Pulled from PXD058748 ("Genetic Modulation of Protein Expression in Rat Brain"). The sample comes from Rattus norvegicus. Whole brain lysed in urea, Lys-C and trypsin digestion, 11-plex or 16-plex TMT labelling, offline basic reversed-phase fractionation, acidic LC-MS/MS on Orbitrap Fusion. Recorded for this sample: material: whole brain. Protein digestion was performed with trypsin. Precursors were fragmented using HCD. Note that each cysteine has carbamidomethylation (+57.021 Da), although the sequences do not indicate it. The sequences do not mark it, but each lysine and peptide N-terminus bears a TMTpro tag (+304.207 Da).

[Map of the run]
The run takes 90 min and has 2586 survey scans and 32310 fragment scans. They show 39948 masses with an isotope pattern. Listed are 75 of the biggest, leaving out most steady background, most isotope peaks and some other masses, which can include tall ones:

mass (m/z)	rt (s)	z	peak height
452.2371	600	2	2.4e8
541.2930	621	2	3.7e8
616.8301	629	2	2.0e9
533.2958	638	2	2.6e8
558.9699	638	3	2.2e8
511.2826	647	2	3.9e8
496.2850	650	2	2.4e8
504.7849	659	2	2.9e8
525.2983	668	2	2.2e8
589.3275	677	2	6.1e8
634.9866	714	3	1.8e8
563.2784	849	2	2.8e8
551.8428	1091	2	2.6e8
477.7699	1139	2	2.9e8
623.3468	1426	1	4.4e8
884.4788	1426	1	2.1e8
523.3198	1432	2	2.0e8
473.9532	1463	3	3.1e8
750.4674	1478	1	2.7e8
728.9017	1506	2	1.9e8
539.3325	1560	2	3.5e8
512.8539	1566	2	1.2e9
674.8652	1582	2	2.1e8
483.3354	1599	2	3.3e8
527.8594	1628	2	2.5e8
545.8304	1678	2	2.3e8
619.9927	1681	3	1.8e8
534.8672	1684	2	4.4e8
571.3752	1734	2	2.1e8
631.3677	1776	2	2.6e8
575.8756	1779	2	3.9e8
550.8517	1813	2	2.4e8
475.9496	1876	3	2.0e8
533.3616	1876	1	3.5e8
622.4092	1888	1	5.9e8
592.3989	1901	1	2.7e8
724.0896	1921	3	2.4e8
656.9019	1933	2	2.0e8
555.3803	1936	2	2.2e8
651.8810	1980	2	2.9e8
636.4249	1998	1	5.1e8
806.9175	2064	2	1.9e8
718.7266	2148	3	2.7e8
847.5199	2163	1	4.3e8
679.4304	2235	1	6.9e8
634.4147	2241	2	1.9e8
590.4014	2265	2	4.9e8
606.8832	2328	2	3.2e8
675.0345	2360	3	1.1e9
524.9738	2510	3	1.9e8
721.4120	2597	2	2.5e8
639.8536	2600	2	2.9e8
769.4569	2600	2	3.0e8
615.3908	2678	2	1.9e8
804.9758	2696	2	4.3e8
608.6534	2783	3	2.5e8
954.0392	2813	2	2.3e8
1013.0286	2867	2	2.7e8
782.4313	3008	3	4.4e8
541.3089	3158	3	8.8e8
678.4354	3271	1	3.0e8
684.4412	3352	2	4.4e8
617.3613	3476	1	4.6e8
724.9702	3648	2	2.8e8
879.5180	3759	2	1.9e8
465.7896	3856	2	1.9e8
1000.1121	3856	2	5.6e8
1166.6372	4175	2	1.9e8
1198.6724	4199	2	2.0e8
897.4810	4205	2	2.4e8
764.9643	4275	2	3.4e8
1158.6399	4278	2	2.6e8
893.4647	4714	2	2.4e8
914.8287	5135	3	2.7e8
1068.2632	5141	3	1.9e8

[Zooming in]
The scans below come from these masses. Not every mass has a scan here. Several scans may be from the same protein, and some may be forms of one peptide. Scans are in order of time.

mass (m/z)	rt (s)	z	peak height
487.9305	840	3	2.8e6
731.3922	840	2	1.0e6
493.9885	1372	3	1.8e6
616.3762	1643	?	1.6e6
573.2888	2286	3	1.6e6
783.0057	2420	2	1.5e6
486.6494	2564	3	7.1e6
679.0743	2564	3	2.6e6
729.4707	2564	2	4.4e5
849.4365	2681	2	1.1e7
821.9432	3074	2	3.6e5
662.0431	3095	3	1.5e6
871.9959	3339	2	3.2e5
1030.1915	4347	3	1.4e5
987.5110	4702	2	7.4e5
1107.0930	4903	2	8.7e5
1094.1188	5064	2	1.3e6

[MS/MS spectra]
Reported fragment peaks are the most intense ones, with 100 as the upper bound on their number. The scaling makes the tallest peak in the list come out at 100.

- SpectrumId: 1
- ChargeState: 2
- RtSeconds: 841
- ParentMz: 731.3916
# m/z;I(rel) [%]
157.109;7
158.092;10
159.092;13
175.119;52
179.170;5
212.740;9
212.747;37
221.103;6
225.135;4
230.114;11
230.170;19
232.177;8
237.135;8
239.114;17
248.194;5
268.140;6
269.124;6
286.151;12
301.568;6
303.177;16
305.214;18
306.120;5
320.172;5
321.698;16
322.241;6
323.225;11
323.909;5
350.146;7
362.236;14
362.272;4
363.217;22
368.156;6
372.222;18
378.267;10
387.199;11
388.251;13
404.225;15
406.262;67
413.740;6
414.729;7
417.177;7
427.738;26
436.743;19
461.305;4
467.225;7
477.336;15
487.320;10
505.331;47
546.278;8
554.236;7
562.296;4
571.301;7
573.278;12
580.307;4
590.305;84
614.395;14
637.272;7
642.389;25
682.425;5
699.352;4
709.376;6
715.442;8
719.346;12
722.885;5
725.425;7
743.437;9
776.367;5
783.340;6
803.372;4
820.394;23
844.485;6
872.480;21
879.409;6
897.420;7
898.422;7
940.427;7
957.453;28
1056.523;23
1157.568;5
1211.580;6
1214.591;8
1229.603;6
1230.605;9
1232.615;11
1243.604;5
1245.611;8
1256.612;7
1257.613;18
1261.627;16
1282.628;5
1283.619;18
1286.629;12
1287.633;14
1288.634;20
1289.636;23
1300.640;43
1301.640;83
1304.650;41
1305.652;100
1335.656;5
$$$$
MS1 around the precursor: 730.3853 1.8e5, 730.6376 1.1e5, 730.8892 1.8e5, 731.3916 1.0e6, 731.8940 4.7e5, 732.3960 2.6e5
Interpreted peaks: {"175.119": "y1", "303.177": "y2", "404.225": "y3", "590.305": "y4", "719.346": "y5", "820.394": "y6", "957.453": "y7", "1056.523": "y8", "406.262": "b1", "505.331": "b2", "642.389": "b3", "743.437": "b4", "372.222": "b4 2+", "872.480": "b5", "436.743": "b5 2+", "580.307": "b7 2+", "157.109": "y1-H2O", "158.092": "y1-NH3", "286.151": "y2-NH3", "387.199": "y3-NH3", "573.278": "y4-NH3", "803.372": "y6-NH3", "940.427": "y7-NH3", "487.320": "b2-H2O", "725.425": "b4-H2O", "363.217": "b4-H2O 2+", "427.738": "b5-H2O 2+", "571.301": "b7-H2O 2+", "378.267": "a1", "477.336": "a2", "614.395": "a3", "715.442": "a4", "844.485": "a5", "722.885": "parent-NH3 2+", "221.103": "internal-HT-H2O", "230.114": "internal-TQ", "237.135": "internal-VH", "239.114": "internal-HT", "350.146": "internal-HTE-H2O", "368.156": "internal-HTE", "417.177": "internal-TEW", "467.225": "internal-VHTE", "554.236": "internal-HTEW", "159.092": "Imm-W", "305.214": "intact tag"}
Peptide call: TVHTEWTQR, 0.99
Protein: Acylamino-acid-releasing enzyme (Apeh, P13676)

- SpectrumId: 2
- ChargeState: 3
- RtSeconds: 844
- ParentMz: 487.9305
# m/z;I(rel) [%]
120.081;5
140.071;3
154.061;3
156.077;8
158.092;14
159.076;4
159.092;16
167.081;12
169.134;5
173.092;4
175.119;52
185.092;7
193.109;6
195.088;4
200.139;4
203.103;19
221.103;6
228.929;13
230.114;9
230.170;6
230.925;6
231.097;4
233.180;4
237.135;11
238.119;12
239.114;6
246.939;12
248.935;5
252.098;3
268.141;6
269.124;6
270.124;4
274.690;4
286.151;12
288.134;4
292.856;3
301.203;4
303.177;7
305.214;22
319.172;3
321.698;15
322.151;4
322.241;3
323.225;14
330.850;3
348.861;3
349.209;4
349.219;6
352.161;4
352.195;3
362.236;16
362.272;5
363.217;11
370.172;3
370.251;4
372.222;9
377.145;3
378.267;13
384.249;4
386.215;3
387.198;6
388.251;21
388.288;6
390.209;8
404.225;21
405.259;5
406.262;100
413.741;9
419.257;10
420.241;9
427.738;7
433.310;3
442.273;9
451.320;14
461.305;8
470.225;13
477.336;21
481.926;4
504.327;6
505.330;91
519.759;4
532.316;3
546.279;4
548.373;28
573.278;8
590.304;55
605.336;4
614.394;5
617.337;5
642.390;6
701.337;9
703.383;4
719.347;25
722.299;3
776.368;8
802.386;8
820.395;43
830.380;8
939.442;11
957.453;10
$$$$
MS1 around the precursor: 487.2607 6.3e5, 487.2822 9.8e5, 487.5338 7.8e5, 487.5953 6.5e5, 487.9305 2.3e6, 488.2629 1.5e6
Same neutral mass as scan 1, in a different charge state and at about the same time. Recurring here: that scan's b4 2+, y1, y2, y3, y4, y5, y6 and y7.
Interpreted peaks: {"175.119": "y1", "303.177": "y2", "404.225": "y3", "590.304": "y4", "719.347": "y5", "820.395": "y6", "957.453": "y7", "406.262": "b1", "505.330": "b2", "642.390": "b3", "321.698": "b3 2+", "372.222": "b4 2+", "158.092": "y1-NH3", "286.151": "y2-NH3", "386.215": "y3-H2O", "387.198": "y3-NH3", "573.278": "y4-NH3", "701.337": "y5-H2O", "802.386": "y6-H2O", "939.442": "y7-H2O", "470.225": "y7-H2O 2+", "519.759": "y8-H2O 2+", "363.217": "b4-H2O 2+", "427.738": "b5-H2O 2+", "378.267": "a1", "477.336": "a2", "614.394": "a3", "481.926": "parent-H2O 3+", "203.103": "internal-TE-CO", "221.103": "internal-HT-H2O", "230.114": "internal-TQ", "231.097": "internal-TE", "237.135": "internal-VH", "239.114": "internal-HT", "270.124": "internal-WT-H2O", "288.134": "internal-WT", "159.092": "Imm-W", "305.214": "intact tag"}
Peptide call: TVHTEWTQR, 0.99
Protein: Acylamino-acid-releasing enzyme (Apeh, P13676)

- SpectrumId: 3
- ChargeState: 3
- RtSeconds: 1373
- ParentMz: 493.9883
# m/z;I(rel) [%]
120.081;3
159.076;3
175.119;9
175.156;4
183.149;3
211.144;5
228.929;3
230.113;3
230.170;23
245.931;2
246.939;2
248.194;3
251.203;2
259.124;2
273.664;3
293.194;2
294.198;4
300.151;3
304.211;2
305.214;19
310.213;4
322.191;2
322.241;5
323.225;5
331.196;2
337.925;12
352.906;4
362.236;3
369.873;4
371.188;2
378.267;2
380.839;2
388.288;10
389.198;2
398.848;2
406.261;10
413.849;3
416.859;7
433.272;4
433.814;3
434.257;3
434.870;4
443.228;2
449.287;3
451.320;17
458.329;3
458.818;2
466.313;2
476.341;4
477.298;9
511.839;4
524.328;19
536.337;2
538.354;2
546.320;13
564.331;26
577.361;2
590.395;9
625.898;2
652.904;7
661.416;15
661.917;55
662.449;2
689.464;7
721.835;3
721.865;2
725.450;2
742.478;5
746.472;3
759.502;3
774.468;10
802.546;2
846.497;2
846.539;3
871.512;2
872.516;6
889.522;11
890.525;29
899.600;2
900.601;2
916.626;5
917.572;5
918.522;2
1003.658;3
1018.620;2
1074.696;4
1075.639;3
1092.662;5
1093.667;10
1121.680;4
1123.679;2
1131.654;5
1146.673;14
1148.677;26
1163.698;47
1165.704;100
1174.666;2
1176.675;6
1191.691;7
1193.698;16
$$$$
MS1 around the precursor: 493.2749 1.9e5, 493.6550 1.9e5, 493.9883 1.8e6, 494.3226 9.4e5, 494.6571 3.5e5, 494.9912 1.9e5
Interpreted peaks: {"451.320": "y1", "304.211": "y2 2+", "916.626": "y5", "458.818": "y5 2+", "1003.658": "y6", "1074.696": "y7", "406.261": "b1", "477.298": "b2", "564.331": "b3", "774.468": "b5", "590.395": "y2-NH3", "689.464": "y3-NH3", "802.546": "y4-NH3", "899.600": "y5-NH3", "546.320": "b3-H2O", "378.267": "a1", "536.337": "a3", "746.472": "a5", "305.214": "intact tag", "900.601": "y5-NH3 isotope"}
Peptide call: TASPLVRK, 0.99
Protein: NADH:ubiquinone oxidoreductase subunit V3 (Ndufv3, G3V644)

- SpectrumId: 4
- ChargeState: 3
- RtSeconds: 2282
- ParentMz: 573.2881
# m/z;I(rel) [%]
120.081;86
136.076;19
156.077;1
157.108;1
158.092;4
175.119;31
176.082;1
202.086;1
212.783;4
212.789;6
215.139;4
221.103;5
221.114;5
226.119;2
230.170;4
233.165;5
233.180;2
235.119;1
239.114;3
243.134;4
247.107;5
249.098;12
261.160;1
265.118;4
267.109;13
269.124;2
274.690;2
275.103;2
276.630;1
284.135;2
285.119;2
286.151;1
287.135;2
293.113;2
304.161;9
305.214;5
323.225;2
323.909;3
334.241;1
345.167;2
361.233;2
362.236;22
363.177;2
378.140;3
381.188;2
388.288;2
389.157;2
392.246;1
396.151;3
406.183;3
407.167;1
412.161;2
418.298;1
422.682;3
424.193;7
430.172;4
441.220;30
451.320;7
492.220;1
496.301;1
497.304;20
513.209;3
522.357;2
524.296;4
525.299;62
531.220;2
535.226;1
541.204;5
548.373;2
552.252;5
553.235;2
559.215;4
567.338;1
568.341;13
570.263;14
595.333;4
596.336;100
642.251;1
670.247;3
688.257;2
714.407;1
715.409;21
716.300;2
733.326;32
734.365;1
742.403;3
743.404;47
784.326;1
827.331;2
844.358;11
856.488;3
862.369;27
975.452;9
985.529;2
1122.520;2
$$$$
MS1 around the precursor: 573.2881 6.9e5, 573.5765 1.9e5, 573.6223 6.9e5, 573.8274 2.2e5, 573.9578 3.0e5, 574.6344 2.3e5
Interpreted peaks: {"175.119": "y1", "304.161": "y2", "441.220": "y3", "221.114": "y3 2+", "570.263": "y4", "733.326": "y5", "862.369": "y6", "975.452": "y7", "1122.520": "y8", "362.236": "b1", "525.299": "b2", "596.336": "b3", "743.404": "b4", "856.488": "b5", "985.529": "b6", "157.108": "y1-H2O", "158.092": "y1-NH3", "286.151": "y2-H2O", "287.135": "y2-NH3", "424.193": "y3-NH3", "552.252": "y4-H2O", "553.235": "y4-NH3", "276.630": "y4-H2O 2+", "716.300": "y5-NH3", "844.358": "y6-H2O", "422.682": "y6-H2O 2+", "334.241": "a1", "497.304": "a2", "568.341": "a3", "715.409": "a4", "215.139": "internal-IE-CO", "233.165": "internal-FI-CO", "239.114": "internal-EH-CO", "243.134": "internal-IE", "249.098": "internal-EH-H2O", "261.160": "internal-FI", "265.118": "internal-EY-CO", "267.109": "internal-EH", "275.103": "internal-EY-H2O", "293.113": "internal-EY", "378.140": "internal-EHE-H2O", "396.151": "internal-EHE", "412.161": "internal-YEH-H2O", "430.172": "internal-YEH", "559.215": "internal-EYEH", "120.081": "Imm-F", "136.076": "Imm-Y", "305.214": "intact tag"}
Peptide call: GYAFIEYEHER, 0.99
Protein: U1 small nuclear ribonucleoprotein 70 kDa (Snrnp70, F7FIU1)

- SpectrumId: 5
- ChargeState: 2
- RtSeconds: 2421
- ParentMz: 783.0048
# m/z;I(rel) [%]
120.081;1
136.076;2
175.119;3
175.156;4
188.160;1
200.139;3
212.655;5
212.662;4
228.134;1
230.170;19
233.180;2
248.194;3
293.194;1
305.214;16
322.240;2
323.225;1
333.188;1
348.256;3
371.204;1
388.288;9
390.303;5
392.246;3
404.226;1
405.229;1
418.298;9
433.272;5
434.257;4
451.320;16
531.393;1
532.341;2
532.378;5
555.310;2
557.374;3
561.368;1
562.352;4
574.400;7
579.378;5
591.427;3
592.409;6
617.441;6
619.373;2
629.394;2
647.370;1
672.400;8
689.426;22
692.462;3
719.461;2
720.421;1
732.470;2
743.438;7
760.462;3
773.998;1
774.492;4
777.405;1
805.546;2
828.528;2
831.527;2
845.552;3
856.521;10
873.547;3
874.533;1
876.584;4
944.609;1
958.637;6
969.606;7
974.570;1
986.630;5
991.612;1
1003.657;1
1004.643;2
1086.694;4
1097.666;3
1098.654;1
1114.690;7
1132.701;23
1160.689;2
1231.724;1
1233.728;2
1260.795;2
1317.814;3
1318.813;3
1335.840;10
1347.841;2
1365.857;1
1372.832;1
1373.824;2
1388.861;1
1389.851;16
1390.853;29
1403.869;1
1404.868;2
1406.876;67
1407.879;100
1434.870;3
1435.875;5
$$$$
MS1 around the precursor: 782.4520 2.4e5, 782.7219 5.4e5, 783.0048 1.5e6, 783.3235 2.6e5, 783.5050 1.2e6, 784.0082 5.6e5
Interpreted peaks: {"451.320": "y1", "579.378": "y2", "692.462": "y3", "805.546": "y4", "876.584": "y5", "991.612": "y6", "418.298": "b1", "574.400": "b2", "689.426": "b3", "760.462": "b4", "873.547": "b5", "986.630": "b6", "1114.690": "b7", "561.368": "y2-H2O", "562.352": "y2-NH3", "557.374": "b2-NH3", "672.400": "b3-NH3", "743.438": "b4-NH3", "856.521": "b5-NH3", "969.606": "b6-NH3", "1097.666": "b7-NH3", "390.303": "a1", "732.470": "a4", "845.552": "a5", "958.637": "a6", "1086.694": "a7", "773.998": "parent-H2O 2+", "774.492": "parent-NH3 2+", "305.214": "intact tag"}
Peptide call: IRDALIQK, 0.99
Protein: Protein IMPACT (Impact, Q5GFD9)

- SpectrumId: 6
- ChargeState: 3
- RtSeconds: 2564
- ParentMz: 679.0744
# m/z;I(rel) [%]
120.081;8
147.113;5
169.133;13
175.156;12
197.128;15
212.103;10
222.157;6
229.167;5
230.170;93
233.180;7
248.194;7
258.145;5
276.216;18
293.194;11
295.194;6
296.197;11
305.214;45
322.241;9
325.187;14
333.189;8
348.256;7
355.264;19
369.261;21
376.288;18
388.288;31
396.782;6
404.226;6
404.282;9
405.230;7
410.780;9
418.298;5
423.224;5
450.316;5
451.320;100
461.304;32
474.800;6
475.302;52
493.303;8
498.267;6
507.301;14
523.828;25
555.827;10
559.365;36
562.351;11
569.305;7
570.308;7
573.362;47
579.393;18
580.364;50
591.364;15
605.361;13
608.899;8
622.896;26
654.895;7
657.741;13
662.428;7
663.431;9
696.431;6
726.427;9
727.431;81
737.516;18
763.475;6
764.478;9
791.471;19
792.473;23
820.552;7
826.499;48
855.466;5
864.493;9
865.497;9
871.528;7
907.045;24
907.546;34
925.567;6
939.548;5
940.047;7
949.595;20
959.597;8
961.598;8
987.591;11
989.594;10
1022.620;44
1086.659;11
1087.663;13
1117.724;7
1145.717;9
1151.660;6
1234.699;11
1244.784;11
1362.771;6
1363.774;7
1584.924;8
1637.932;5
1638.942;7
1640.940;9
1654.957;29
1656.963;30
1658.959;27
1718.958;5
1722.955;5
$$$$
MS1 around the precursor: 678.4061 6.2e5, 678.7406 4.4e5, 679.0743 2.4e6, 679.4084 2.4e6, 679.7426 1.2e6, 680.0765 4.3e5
Interpreted peaks: {"451.320": "y1", "580.364": "y2", "727.431": "y3", "826.499": "y4", "925.567": "y5", "1022.620": "y6", "1151.660": "y7", "737.516": "b1", "369.261": "b1 2+", "507.301": "b3 2+", "555.827": "b4 2+", "605.361": "b5 2+", "654.895": "b6 2+", "562.351": "y2-H2O", "1234.699": "y8-CH4SO", "820.552": "b2-CH4SO", "949.595": "b3-CH4SO", "1145.717": "b5-CH4SO", "1244.784": "b6-CH4SO", "657.741": "parent-CH4SO 3+", "296.197": "internal-PVV", "120.081": "Imm-F", "305.214": "intact tag"}
Peptide call: KM[Oxidation]EPVVFEK, 0.99
Protein: Small ArfGAP2 (Smap2, A0A8J8XM71)

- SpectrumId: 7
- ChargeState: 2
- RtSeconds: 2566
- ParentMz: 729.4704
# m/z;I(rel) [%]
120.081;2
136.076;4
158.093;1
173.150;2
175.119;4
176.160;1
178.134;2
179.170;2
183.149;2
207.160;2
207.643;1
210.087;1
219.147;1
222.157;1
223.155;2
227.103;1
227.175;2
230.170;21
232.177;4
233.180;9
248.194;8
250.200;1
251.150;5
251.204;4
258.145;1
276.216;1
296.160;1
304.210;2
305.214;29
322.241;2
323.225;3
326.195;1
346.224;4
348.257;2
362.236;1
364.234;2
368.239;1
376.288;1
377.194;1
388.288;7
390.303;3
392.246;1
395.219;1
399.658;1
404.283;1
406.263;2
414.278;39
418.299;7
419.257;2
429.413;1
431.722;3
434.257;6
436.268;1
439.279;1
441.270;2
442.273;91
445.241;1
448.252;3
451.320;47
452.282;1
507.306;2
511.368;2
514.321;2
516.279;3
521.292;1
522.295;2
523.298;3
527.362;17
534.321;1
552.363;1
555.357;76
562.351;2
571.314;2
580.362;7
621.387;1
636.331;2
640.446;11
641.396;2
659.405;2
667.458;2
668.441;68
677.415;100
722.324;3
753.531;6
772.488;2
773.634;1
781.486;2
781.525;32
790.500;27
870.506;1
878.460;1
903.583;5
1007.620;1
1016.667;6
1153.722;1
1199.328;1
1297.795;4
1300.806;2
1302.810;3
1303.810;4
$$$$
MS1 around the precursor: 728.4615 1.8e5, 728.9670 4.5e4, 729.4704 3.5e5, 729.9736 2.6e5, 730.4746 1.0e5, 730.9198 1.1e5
Interpreted peaks: {"451.320": "y1", "580.362": "y2", "677.415": "y3", "790.500": "y4", "903.583": "y5", "1016.667": "y6", "442.273": "b1", "555.357": "b2", "668.441": "b3", "781.525": "b4", "1007.620": "b6", "562.351": "y2-H2O", "659.405": "y3-H2O", "772.488": "y4-H2O", "414.278": "a1", "527.362": "a2", "640.446": "a3", "753.531": "a4", "227.103": "internal-PE", "227.175": "internal-LI", "305.214": "intact tag"}
Peptide call: HLILPEK, 0.98
Protein: U5 small nuclear ribonucleoprotein 200 kDa helicase (Snrnp200, F1LNJ2)

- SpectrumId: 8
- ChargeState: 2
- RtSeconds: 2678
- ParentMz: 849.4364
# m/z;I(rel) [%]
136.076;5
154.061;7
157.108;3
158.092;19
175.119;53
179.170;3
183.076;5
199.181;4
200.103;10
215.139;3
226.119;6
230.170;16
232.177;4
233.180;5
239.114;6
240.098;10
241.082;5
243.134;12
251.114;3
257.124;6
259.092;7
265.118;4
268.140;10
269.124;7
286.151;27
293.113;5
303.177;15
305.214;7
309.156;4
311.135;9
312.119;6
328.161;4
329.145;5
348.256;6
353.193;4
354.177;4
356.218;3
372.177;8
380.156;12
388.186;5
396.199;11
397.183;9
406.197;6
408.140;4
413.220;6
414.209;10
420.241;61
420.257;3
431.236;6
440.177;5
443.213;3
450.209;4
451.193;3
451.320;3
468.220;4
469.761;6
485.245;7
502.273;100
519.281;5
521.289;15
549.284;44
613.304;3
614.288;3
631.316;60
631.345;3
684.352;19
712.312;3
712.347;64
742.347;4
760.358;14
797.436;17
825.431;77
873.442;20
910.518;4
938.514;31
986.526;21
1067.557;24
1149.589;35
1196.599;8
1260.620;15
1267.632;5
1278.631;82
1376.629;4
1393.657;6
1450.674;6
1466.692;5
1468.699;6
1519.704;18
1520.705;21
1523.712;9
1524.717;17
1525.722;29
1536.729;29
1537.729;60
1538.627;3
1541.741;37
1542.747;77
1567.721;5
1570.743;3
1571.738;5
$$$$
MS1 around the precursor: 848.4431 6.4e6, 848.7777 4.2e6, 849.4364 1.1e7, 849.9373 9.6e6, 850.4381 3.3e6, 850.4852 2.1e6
Interpreted peaks: {"175.119": "y1", "303.177": "y2", "431.236": "y3", "502.273": "y4", "631.316": "y5", "760.358": "y6", "873.442": "y7", "986.526": "y8", "1149.589": "y9", "1278.631": "y10", "420.241": "b1", "549.284": "b2", "712.347": "b3", "825.431": "b4", "938.514": "b5", "1067.557": "b6", "1196.599": "b7", "1267.632": "b8", "157.108": "y1-H2O", "158.092": "y1-NH3", "286.151": "y2-NH3", "414.209": "y3-NH3", "485.245": "y4-NH3", "613.304": "y5-H2O", "614.288": "y5-NH3", "742.347": "y6-H2O", "1260.620": "y10-H2O", "521.289": "a2", "684.352": "a3", "797.436": "a4", "910.518": "a5", "200.103": "internal-AQ", "215.139": "internal-LE-CO", "241.082": "internal-EE-H2O", "243.134": "internal-LE", "257.124": "internal-QQ", "259.092": "internal-EE", "265.118": "internal-EY-CO", "293.113": "internal-EY", "311.135": "internal-EAQ-H2O", "328.161": "internal-AQQ", "329.145": "internal-EAQ", "356.218": "internal-LLE", "372.177": "internal-LEE", "388.186": "internal-EYL-H2O", "406.197": "internal-EYL", "443.213": "internal-LEEA", "519.281": "internal-EYLL", "136.076": "Imm-Y", "305.214": "intact tag"}
Peptide call: DEYLLEEAQQR, 0.99
Protein: Protein Shroom2 (Shroom2, Q7TP36)

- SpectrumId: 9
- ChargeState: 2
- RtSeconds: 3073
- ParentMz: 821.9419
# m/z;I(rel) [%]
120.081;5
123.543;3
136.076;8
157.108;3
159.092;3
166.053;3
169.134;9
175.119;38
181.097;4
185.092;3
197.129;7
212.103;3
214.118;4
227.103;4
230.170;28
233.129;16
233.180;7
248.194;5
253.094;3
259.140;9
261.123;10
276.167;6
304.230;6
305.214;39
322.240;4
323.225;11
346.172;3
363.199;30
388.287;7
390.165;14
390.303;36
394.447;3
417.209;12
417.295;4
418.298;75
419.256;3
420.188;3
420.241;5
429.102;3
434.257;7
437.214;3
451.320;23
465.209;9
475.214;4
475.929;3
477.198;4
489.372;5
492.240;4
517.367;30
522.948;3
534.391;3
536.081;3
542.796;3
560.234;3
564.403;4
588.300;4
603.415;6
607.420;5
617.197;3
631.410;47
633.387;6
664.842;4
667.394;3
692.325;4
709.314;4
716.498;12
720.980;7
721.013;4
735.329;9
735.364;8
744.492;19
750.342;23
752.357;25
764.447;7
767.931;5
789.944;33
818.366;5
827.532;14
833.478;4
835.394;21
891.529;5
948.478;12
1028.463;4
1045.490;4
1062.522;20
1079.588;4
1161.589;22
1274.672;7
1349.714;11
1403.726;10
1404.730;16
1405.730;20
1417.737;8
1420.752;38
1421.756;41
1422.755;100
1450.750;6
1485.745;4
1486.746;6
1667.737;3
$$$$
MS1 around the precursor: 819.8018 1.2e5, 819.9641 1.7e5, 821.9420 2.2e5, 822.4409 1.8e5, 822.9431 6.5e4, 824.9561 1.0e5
Interpreted peaks: {"175.119": "y1", "276.167": "y2", "363.199": "y3", "492.240": "y4", "752.357": "y6", "418.298": "b1", "517.367": "b2", "631.410": "b3", "744.492": "b4", "891.529": "b5", "157.108": "y1-H2O", "259.140": "y2-NH3", "346.172": "y3-NH3", "475.214": "y4-NH3", "735.329": "y6-NH3", "835.394": "y7-CH4SO", "948.478": "y8-CH4SO", "1062.522": "y9-CH4SO", "1161.589": "y10-CH4SO", "827.532": "b5-CH4SO", "1349.714": "b9-H2O", "1450.750": "b10-H2O", "390.303": "a1", "489.372": "a2", "603.415": "a3", "716.498": "a4", "789.944": "parent-CH4SO 2+", "390.165": "internal-PYE", "477.198": "internal-PYES", "136.076": "Imm-Y", "305.214": "intact tag"}
Peptide call: LVNIM[Oxidation]PYESTR, 0.99
Protein: protein-tyrosine-phosphatase (Ptprd, A0ABK0LD14)

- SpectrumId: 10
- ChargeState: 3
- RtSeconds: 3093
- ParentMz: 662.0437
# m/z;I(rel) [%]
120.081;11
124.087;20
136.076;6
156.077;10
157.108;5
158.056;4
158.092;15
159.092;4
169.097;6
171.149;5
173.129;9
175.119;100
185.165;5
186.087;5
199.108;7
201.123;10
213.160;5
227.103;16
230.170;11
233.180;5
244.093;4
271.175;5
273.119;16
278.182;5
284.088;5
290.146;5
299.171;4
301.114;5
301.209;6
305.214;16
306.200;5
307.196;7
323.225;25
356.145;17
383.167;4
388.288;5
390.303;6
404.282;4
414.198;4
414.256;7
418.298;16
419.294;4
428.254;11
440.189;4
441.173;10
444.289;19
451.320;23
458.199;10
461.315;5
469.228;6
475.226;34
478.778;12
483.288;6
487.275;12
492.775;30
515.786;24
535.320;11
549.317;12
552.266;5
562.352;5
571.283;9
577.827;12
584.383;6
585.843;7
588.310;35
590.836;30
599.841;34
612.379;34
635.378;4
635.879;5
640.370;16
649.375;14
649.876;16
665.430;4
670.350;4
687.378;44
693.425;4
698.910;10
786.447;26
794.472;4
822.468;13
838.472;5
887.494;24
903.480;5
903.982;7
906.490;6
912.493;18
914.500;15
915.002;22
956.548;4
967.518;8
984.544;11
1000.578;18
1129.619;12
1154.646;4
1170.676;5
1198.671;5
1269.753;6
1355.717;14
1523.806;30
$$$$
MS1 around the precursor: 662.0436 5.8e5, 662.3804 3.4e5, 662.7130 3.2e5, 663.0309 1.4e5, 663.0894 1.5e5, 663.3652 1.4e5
Interpreted peaks: {"175.119": "y1", "290.146": "y2", "475.226": "y4", "588.310": "y5", "687.378": "y6", "786.447": "y7", "887.494": "y8", "1000.578": "y9", "1129.619": "y10", "1355.717": "y12", "1523.806": "y14", "461.315": "b1", "428.254": "b5 2+", "984.544": "b6", "492.775": "b6 2+", "549.317": "b7 2+", "1198.671": "b8", "599.841": "b8 2+", "649.375": "b9 2+", "698.910": "b10 2+", "157.108": "y1-H2O", "158.092": "y1-NH3", "273.119": "y2-NH3", "458.199": "y4-NH3", "571.283": "y5-NH3", "670.350": "y6-NH3", "271.175": "b2-NH3 2+", "612.379": "b3-NH3", "306.200": "b3-H2O 2+", "838.472": "b5-NH3", "967.518": "b6-NH3", "590.836": "b8-H2O 2+", "640.370": "b9-H2O 2+", "956.548": "a6", "1170.676": "a8", "169.097": "internal-PA", "173.129": "internal-TV-CO", "185.165": "internal-VL-CO", "186.087": "internal-GQ", "199.108": "internal-PE-CO", "201.123": "internal-TV", "213.160": "internal-VL", "227.103": "internal-PE", "244.093": "internal-QD", "299.171": "internal-LGQ", "301.114": "internal-GQD", "356.145": "internal-PEE", "414.198": "internal-LGQD", "469.228": "internal-PEEL", "305.214": "intact tag", "649.876": "b9 2+ isotope"}
Peptide call: RPAPEELTVVLGQDR, 0.99
Protein: Coagulation factor XII (F12, D3ZTE0)

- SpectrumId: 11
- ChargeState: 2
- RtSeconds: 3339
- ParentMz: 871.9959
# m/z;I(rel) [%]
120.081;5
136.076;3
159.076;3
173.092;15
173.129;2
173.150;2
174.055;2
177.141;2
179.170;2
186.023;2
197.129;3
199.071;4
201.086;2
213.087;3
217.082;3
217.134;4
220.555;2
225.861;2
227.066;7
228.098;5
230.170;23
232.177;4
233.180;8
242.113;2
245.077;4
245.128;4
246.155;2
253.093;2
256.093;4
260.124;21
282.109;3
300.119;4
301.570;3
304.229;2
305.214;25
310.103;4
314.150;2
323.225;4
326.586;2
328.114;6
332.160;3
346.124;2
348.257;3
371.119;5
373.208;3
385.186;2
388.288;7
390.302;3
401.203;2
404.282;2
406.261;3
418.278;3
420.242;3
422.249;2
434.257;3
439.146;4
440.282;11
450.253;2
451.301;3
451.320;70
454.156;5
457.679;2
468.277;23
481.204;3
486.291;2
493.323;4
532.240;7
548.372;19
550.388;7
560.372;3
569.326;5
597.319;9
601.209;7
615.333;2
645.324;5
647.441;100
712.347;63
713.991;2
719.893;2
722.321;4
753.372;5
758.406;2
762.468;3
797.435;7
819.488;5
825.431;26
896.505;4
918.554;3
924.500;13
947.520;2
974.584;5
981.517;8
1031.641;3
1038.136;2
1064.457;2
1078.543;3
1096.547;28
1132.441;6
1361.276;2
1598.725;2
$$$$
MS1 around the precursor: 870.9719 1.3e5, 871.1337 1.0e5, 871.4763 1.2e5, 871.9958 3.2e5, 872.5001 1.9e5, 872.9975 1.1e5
Interpreted peaks: {"451.320": "y1", "550.388": "y2", "647.441": "y3", "762.468": "y4", "819.488": "y5", "918.554": "y6", "1031.641": "y7", "468.277": "b1", "597.319": "b2", "712.347": "b3", "825.431": "b4", "924.500": "b5", "981.517": "b6", "1096.547": "b7", "1078.543": "b7-H2O", "440.282": "a1", "569.326": "a2", "797.435": "a4", "896.505": "a5", "197.129": "internal-PV", "213.087": "internal-DP", "217.082": "internal-ED-CO", "227.066": "internal-ED-H2O", "245.077": "internal-ED", "136.076": "Imm-Y", "305.214": "intact tag"}
Peptide call: YEDLVGDPVK, 0.99
Protein: Carbohydrate sulfotransferase 2 (rCG_25901, A6I254)

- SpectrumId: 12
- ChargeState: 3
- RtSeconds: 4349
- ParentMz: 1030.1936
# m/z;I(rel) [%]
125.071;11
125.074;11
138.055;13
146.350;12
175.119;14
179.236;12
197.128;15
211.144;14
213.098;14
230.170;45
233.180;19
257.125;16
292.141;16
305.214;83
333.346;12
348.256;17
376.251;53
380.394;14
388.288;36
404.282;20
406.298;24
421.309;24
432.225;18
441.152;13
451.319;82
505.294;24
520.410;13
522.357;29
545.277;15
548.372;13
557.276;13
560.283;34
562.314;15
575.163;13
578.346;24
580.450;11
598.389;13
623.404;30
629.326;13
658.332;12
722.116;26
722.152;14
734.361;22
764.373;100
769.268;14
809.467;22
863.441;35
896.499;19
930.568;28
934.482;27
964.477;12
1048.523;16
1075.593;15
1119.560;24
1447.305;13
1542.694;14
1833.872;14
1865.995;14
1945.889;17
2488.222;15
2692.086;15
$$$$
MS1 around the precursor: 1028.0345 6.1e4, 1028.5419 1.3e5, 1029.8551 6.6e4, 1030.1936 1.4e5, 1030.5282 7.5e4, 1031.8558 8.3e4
Interpreted peaks: {"451.319": "y1", "522.357": "y2", "623.404": "y3", "376.251": "b1", "505.294": "b2", "562.314": "b3", "764.373": "b5", "863.441": "b6", "934.482": "b7", "1048.523": "b8", "1119.560": "b9", "348.256": "a1", "257.125": "internal-ANA", "305.214": "intact tag"}
Peptide call: AEGSDVANAVLDGADCIM[Oxidation]LSGVTAK, 0.90
Protein: a variant or close relative of Pyruvate kinase PKM (Pkm, P11980)

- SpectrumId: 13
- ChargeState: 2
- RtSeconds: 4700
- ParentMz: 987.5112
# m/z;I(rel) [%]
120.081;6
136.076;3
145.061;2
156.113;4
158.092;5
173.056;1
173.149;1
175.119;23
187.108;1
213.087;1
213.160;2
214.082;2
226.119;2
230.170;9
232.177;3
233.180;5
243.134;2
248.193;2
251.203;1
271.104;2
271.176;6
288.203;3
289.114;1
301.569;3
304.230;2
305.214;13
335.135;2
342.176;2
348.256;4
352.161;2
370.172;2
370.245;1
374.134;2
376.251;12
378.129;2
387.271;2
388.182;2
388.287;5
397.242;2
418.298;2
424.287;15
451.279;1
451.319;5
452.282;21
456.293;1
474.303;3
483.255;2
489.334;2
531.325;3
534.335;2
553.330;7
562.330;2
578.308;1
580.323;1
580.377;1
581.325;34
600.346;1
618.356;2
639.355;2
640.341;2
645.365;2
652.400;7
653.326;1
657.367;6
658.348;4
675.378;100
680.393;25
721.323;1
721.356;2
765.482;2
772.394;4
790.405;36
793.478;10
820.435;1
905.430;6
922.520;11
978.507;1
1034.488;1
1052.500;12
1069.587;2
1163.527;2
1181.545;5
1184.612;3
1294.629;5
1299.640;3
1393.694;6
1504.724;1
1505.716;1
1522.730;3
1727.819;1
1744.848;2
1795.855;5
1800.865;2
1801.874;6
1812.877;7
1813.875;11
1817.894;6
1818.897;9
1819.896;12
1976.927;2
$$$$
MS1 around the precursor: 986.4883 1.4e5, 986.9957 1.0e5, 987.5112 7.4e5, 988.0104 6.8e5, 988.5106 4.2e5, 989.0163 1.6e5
Interpreted peaks: {"175.119": "y1", "288.203": "y2", "387.271": "y3", "474.303": "y4", "531.325": "y5", "618.356": "y6", "675.378": "y7", "790.405": "y8", "905.430": "y9", "1052.500": "y10", "1181.545": "y11", "1294.629": "y12", "1393.694": "y13", "1522.730": "y14", "452.282": "b1", "581.325": "b2", "680.393": "b3", "793.478": "b4", "922.520": "b5", "1069.587": "b6", "1184.612": "b7", "1299.640": "b8", "158.092": "y1-NH3", "271.176": "y2-NH3", "370.245": "y3-NH3", "456.293": "y4-H2O", "600.346": "y6-H2O", "657.367": "y7-H2O", "658.348": "y7-NH3", "772.394": "y8-H2O", "1034.488": "y10-H2O", "1163.527": "y11-H2O", "1504.724": "y14-H2O", "1505.716": "y14-NH3", "424.287": "a1", "553.330": "a2", "652.400": "a3", "765.482": "a4", "978.507": "parent-H2O 2+", "145.061": "internal-GS", "173.056": "internal-DG", "187.108": "internal-SV", "213.160": "internal-VI", "243.134": "internal-IE", "289.114": "internal-GSGS", "378.129": "internal-FDD", "120.081": "Imm-F", "305.214": "intact tag"}
Peptide call: FEVIEFDDGSGSVLR, 0.99
Protein: protein-tyrosine-phosphatase (Ptprd, A0ABK0LD14)

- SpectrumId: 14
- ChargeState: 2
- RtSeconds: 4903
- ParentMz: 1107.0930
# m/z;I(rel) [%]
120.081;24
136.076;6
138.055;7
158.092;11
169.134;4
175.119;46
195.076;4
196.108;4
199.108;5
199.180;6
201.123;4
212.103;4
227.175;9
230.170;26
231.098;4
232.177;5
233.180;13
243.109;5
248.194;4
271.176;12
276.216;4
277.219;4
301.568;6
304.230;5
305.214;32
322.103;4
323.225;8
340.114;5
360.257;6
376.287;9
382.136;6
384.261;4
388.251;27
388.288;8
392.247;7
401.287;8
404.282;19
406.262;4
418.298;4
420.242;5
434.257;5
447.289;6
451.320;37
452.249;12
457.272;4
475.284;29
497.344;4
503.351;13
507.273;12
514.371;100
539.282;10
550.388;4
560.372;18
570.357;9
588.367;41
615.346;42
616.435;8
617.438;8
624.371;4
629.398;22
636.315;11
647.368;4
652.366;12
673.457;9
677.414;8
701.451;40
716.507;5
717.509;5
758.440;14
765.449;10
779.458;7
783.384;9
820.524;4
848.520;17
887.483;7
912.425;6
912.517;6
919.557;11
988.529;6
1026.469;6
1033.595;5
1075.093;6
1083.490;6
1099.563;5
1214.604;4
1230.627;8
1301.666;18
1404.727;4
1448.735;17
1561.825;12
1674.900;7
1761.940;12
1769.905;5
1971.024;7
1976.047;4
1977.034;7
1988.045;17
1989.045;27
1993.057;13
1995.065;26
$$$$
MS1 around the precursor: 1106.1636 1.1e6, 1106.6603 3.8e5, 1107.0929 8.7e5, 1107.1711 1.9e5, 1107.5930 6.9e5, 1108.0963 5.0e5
Interpreted peaks: {"175.119": "y1", "401.287": "y3", "514.371": "y4", "629.398": "y5", "758.440": "y6", "887.483": "y7", "988.529": "y8", "1230.627": "y10", "1301.666": "y11", "1448.735": "y12", "1561.825": "y13", "1674.900": "y14", "1761.940": "y15", "452.249": "b1", "539.282": "b2", "652.366": "b3", "765.449": "b4", "912.517": "b5", "158.092": "y1-NH3", "271.176": "y2-NH3", "384.261": "y3-NH3", "497.344": "y4-NH3", "1099.563": "y9-NH3", "475.284": "b2-CH4SO", "588.367": "b3-CH4SO", "701.451": "b4-CH4SO", "848.520": "b5-CH4SO", "919.557": "b6-CH4SO", "1033.595": "b7-CH4SO", "624.371": "a3", "1075.093": "parent-CH4SO 2+", "120.081": "Imm-F", "305.214": "intact tag"}
Peptide call: M[Oxidation]SLLFANQTEEDILLR, 0.99
Protein: NADH-cytochrome b5 reductase 2 (Cyb5r2, Q6AY12)

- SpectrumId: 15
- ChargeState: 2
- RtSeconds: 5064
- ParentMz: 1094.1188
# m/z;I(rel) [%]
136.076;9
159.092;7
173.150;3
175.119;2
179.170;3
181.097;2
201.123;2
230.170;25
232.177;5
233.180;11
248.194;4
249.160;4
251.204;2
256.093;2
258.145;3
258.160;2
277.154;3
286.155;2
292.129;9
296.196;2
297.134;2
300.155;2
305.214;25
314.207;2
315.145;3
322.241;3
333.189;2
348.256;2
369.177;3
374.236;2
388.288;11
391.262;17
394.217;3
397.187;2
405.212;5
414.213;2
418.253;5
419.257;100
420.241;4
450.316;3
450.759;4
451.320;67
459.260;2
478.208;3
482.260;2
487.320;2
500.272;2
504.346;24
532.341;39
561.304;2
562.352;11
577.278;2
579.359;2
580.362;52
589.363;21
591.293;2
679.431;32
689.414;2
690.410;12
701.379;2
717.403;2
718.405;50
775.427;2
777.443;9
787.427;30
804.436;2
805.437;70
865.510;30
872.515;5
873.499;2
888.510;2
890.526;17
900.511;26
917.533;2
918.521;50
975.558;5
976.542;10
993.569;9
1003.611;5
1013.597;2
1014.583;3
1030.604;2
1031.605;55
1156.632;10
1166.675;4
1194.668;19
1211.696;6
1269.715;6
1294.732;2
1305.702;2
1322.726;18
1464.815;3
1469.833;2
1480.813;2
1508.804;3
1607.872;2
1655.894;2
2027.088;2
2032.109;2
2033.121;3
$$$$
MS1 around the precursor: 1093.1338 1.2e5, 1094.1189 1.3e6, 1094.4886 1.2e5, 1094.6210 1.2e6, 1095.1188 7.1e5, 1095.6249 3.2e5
Interpreted peaks: {"451.320": "y1", "580.362": "y2", "679.431": "y3", "865.510": "y4", "993.569": "y5", "1156.632": "y6", "1269.715": "y7", "1469.833": "y9", "1655.894": "y11", "419.257": "b1", "532.341": "b2", "589.363": "b3", "718.405": "b4", "805.437": "b5", "918.521": "b6", "1031.605": "b7", "1194.668": "b8", "1322.726": "b9", "1508.804": "b10", "1607.872": "b11", "562.352": "y2-H2O", "975.558": "y5-H2O", "976.542": "y5-NH3", "701.379": "b4-NH3", "787.427": "b5-H2O", "900.511": "b6-H2O", "1013.597": "b7-H2O", "1014.583": "b7-NH3", "1305.702": "b9-NH3", "391.262": "a1", "504.346": "a2", "690.410": "a4", "777.443": "a5", "890.526": "a6", "1003.611": "a7", "1166.675": "a8", "1294.732": "a9", "1480.813": "a10", "201.123": "internal-SI", "249.160": "internal-LY-CO", "258.160": "internal-WV-CO", "277.154": "internal-LY", "286.155": "internal-WV", "292.129": "internal-YQ", "296.196": "internal-SIL-H2O", "300.155": "internal-IGE", "314.207": "internal-SIL", "315.145": "internal-QW", "405.212": "internal-LYQ", "414.213": "internal-QWV", "478.208": "internal-YQW", "577.278": "internal-YQWV", "591.293": "internal-LYQW", "136.076": "Imm-Y", "159.092": "Imm-W", "305.214": "intact tag"}
Peptide call: NIGESILYQWVEK, 0.99
Protein: Protein IMPACT (Impact, Q5GFD9)

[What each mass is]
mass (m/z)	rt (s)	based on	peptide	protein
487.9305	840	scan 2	TVHTEWTQR	Apeh
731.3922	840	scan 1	TVHTEWTQR	Apeh
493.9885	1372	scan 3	TASPLVRK	Ndufv3
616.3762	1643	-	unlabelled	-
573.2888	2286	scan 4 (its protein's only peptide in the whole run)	GYAFIEYEHER	Snrnp70 (rests on one peptide)
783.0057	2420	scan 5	IRDALIQK	Impact
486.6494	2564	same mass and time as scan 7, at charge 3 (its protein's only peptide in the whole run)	HLILPEK	Snrnp200 (rests on one peptide)
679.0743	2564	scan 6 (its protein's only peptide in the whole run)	KM[Oxidation]EPVVFEK	Smap2 (rests on one peptide)
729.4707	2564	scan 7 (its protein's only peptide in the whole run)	HLILPEK	Snrnp200 (rests on one peptide)
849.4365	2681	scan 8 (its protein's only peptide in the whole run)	DEYLLEEAQQR	Shroom2 (rests on one peptide)
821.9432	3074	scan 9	LVNIM[Oxidation]PYESTR	Ptprd
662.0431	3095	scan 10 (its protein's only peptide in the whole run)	RPAPEELTVVLGQDR	F12 (rests on one peptide)
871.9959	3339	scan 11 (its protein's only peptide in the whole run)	YEDLVGDPVK	Carbohydrate sulfotransferase 2 (A6I254) (rests on one peptide)
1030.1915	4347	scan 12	AEGSDVANAVLDGADCIM[Oxidation]LSGVTAK	a variant or close relative of Pkm
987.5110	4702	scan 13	FEVIEFDDGSGSVLR	Ptprd
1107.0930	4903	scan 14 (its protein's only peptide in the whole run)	M[Oxidation]SLLFANQTEEDILLR	Cyb5r2 (rests on one peptide)
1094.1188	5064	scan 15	NIGESILYQWVEK	Impact

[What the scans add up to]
- Scans 5 and 15: 2 peptides of Protein IMPACT (Impact, Q5GFD9). These scans cover residues 96-116 of its 317 residues.
- Scans 9 and 13: 2 peptides of protein-tyrosine-phosphatase (Ptprd, A0ABK0LD14). These scans cover residues 76-90 and 1692-1702 of its 1929 residues.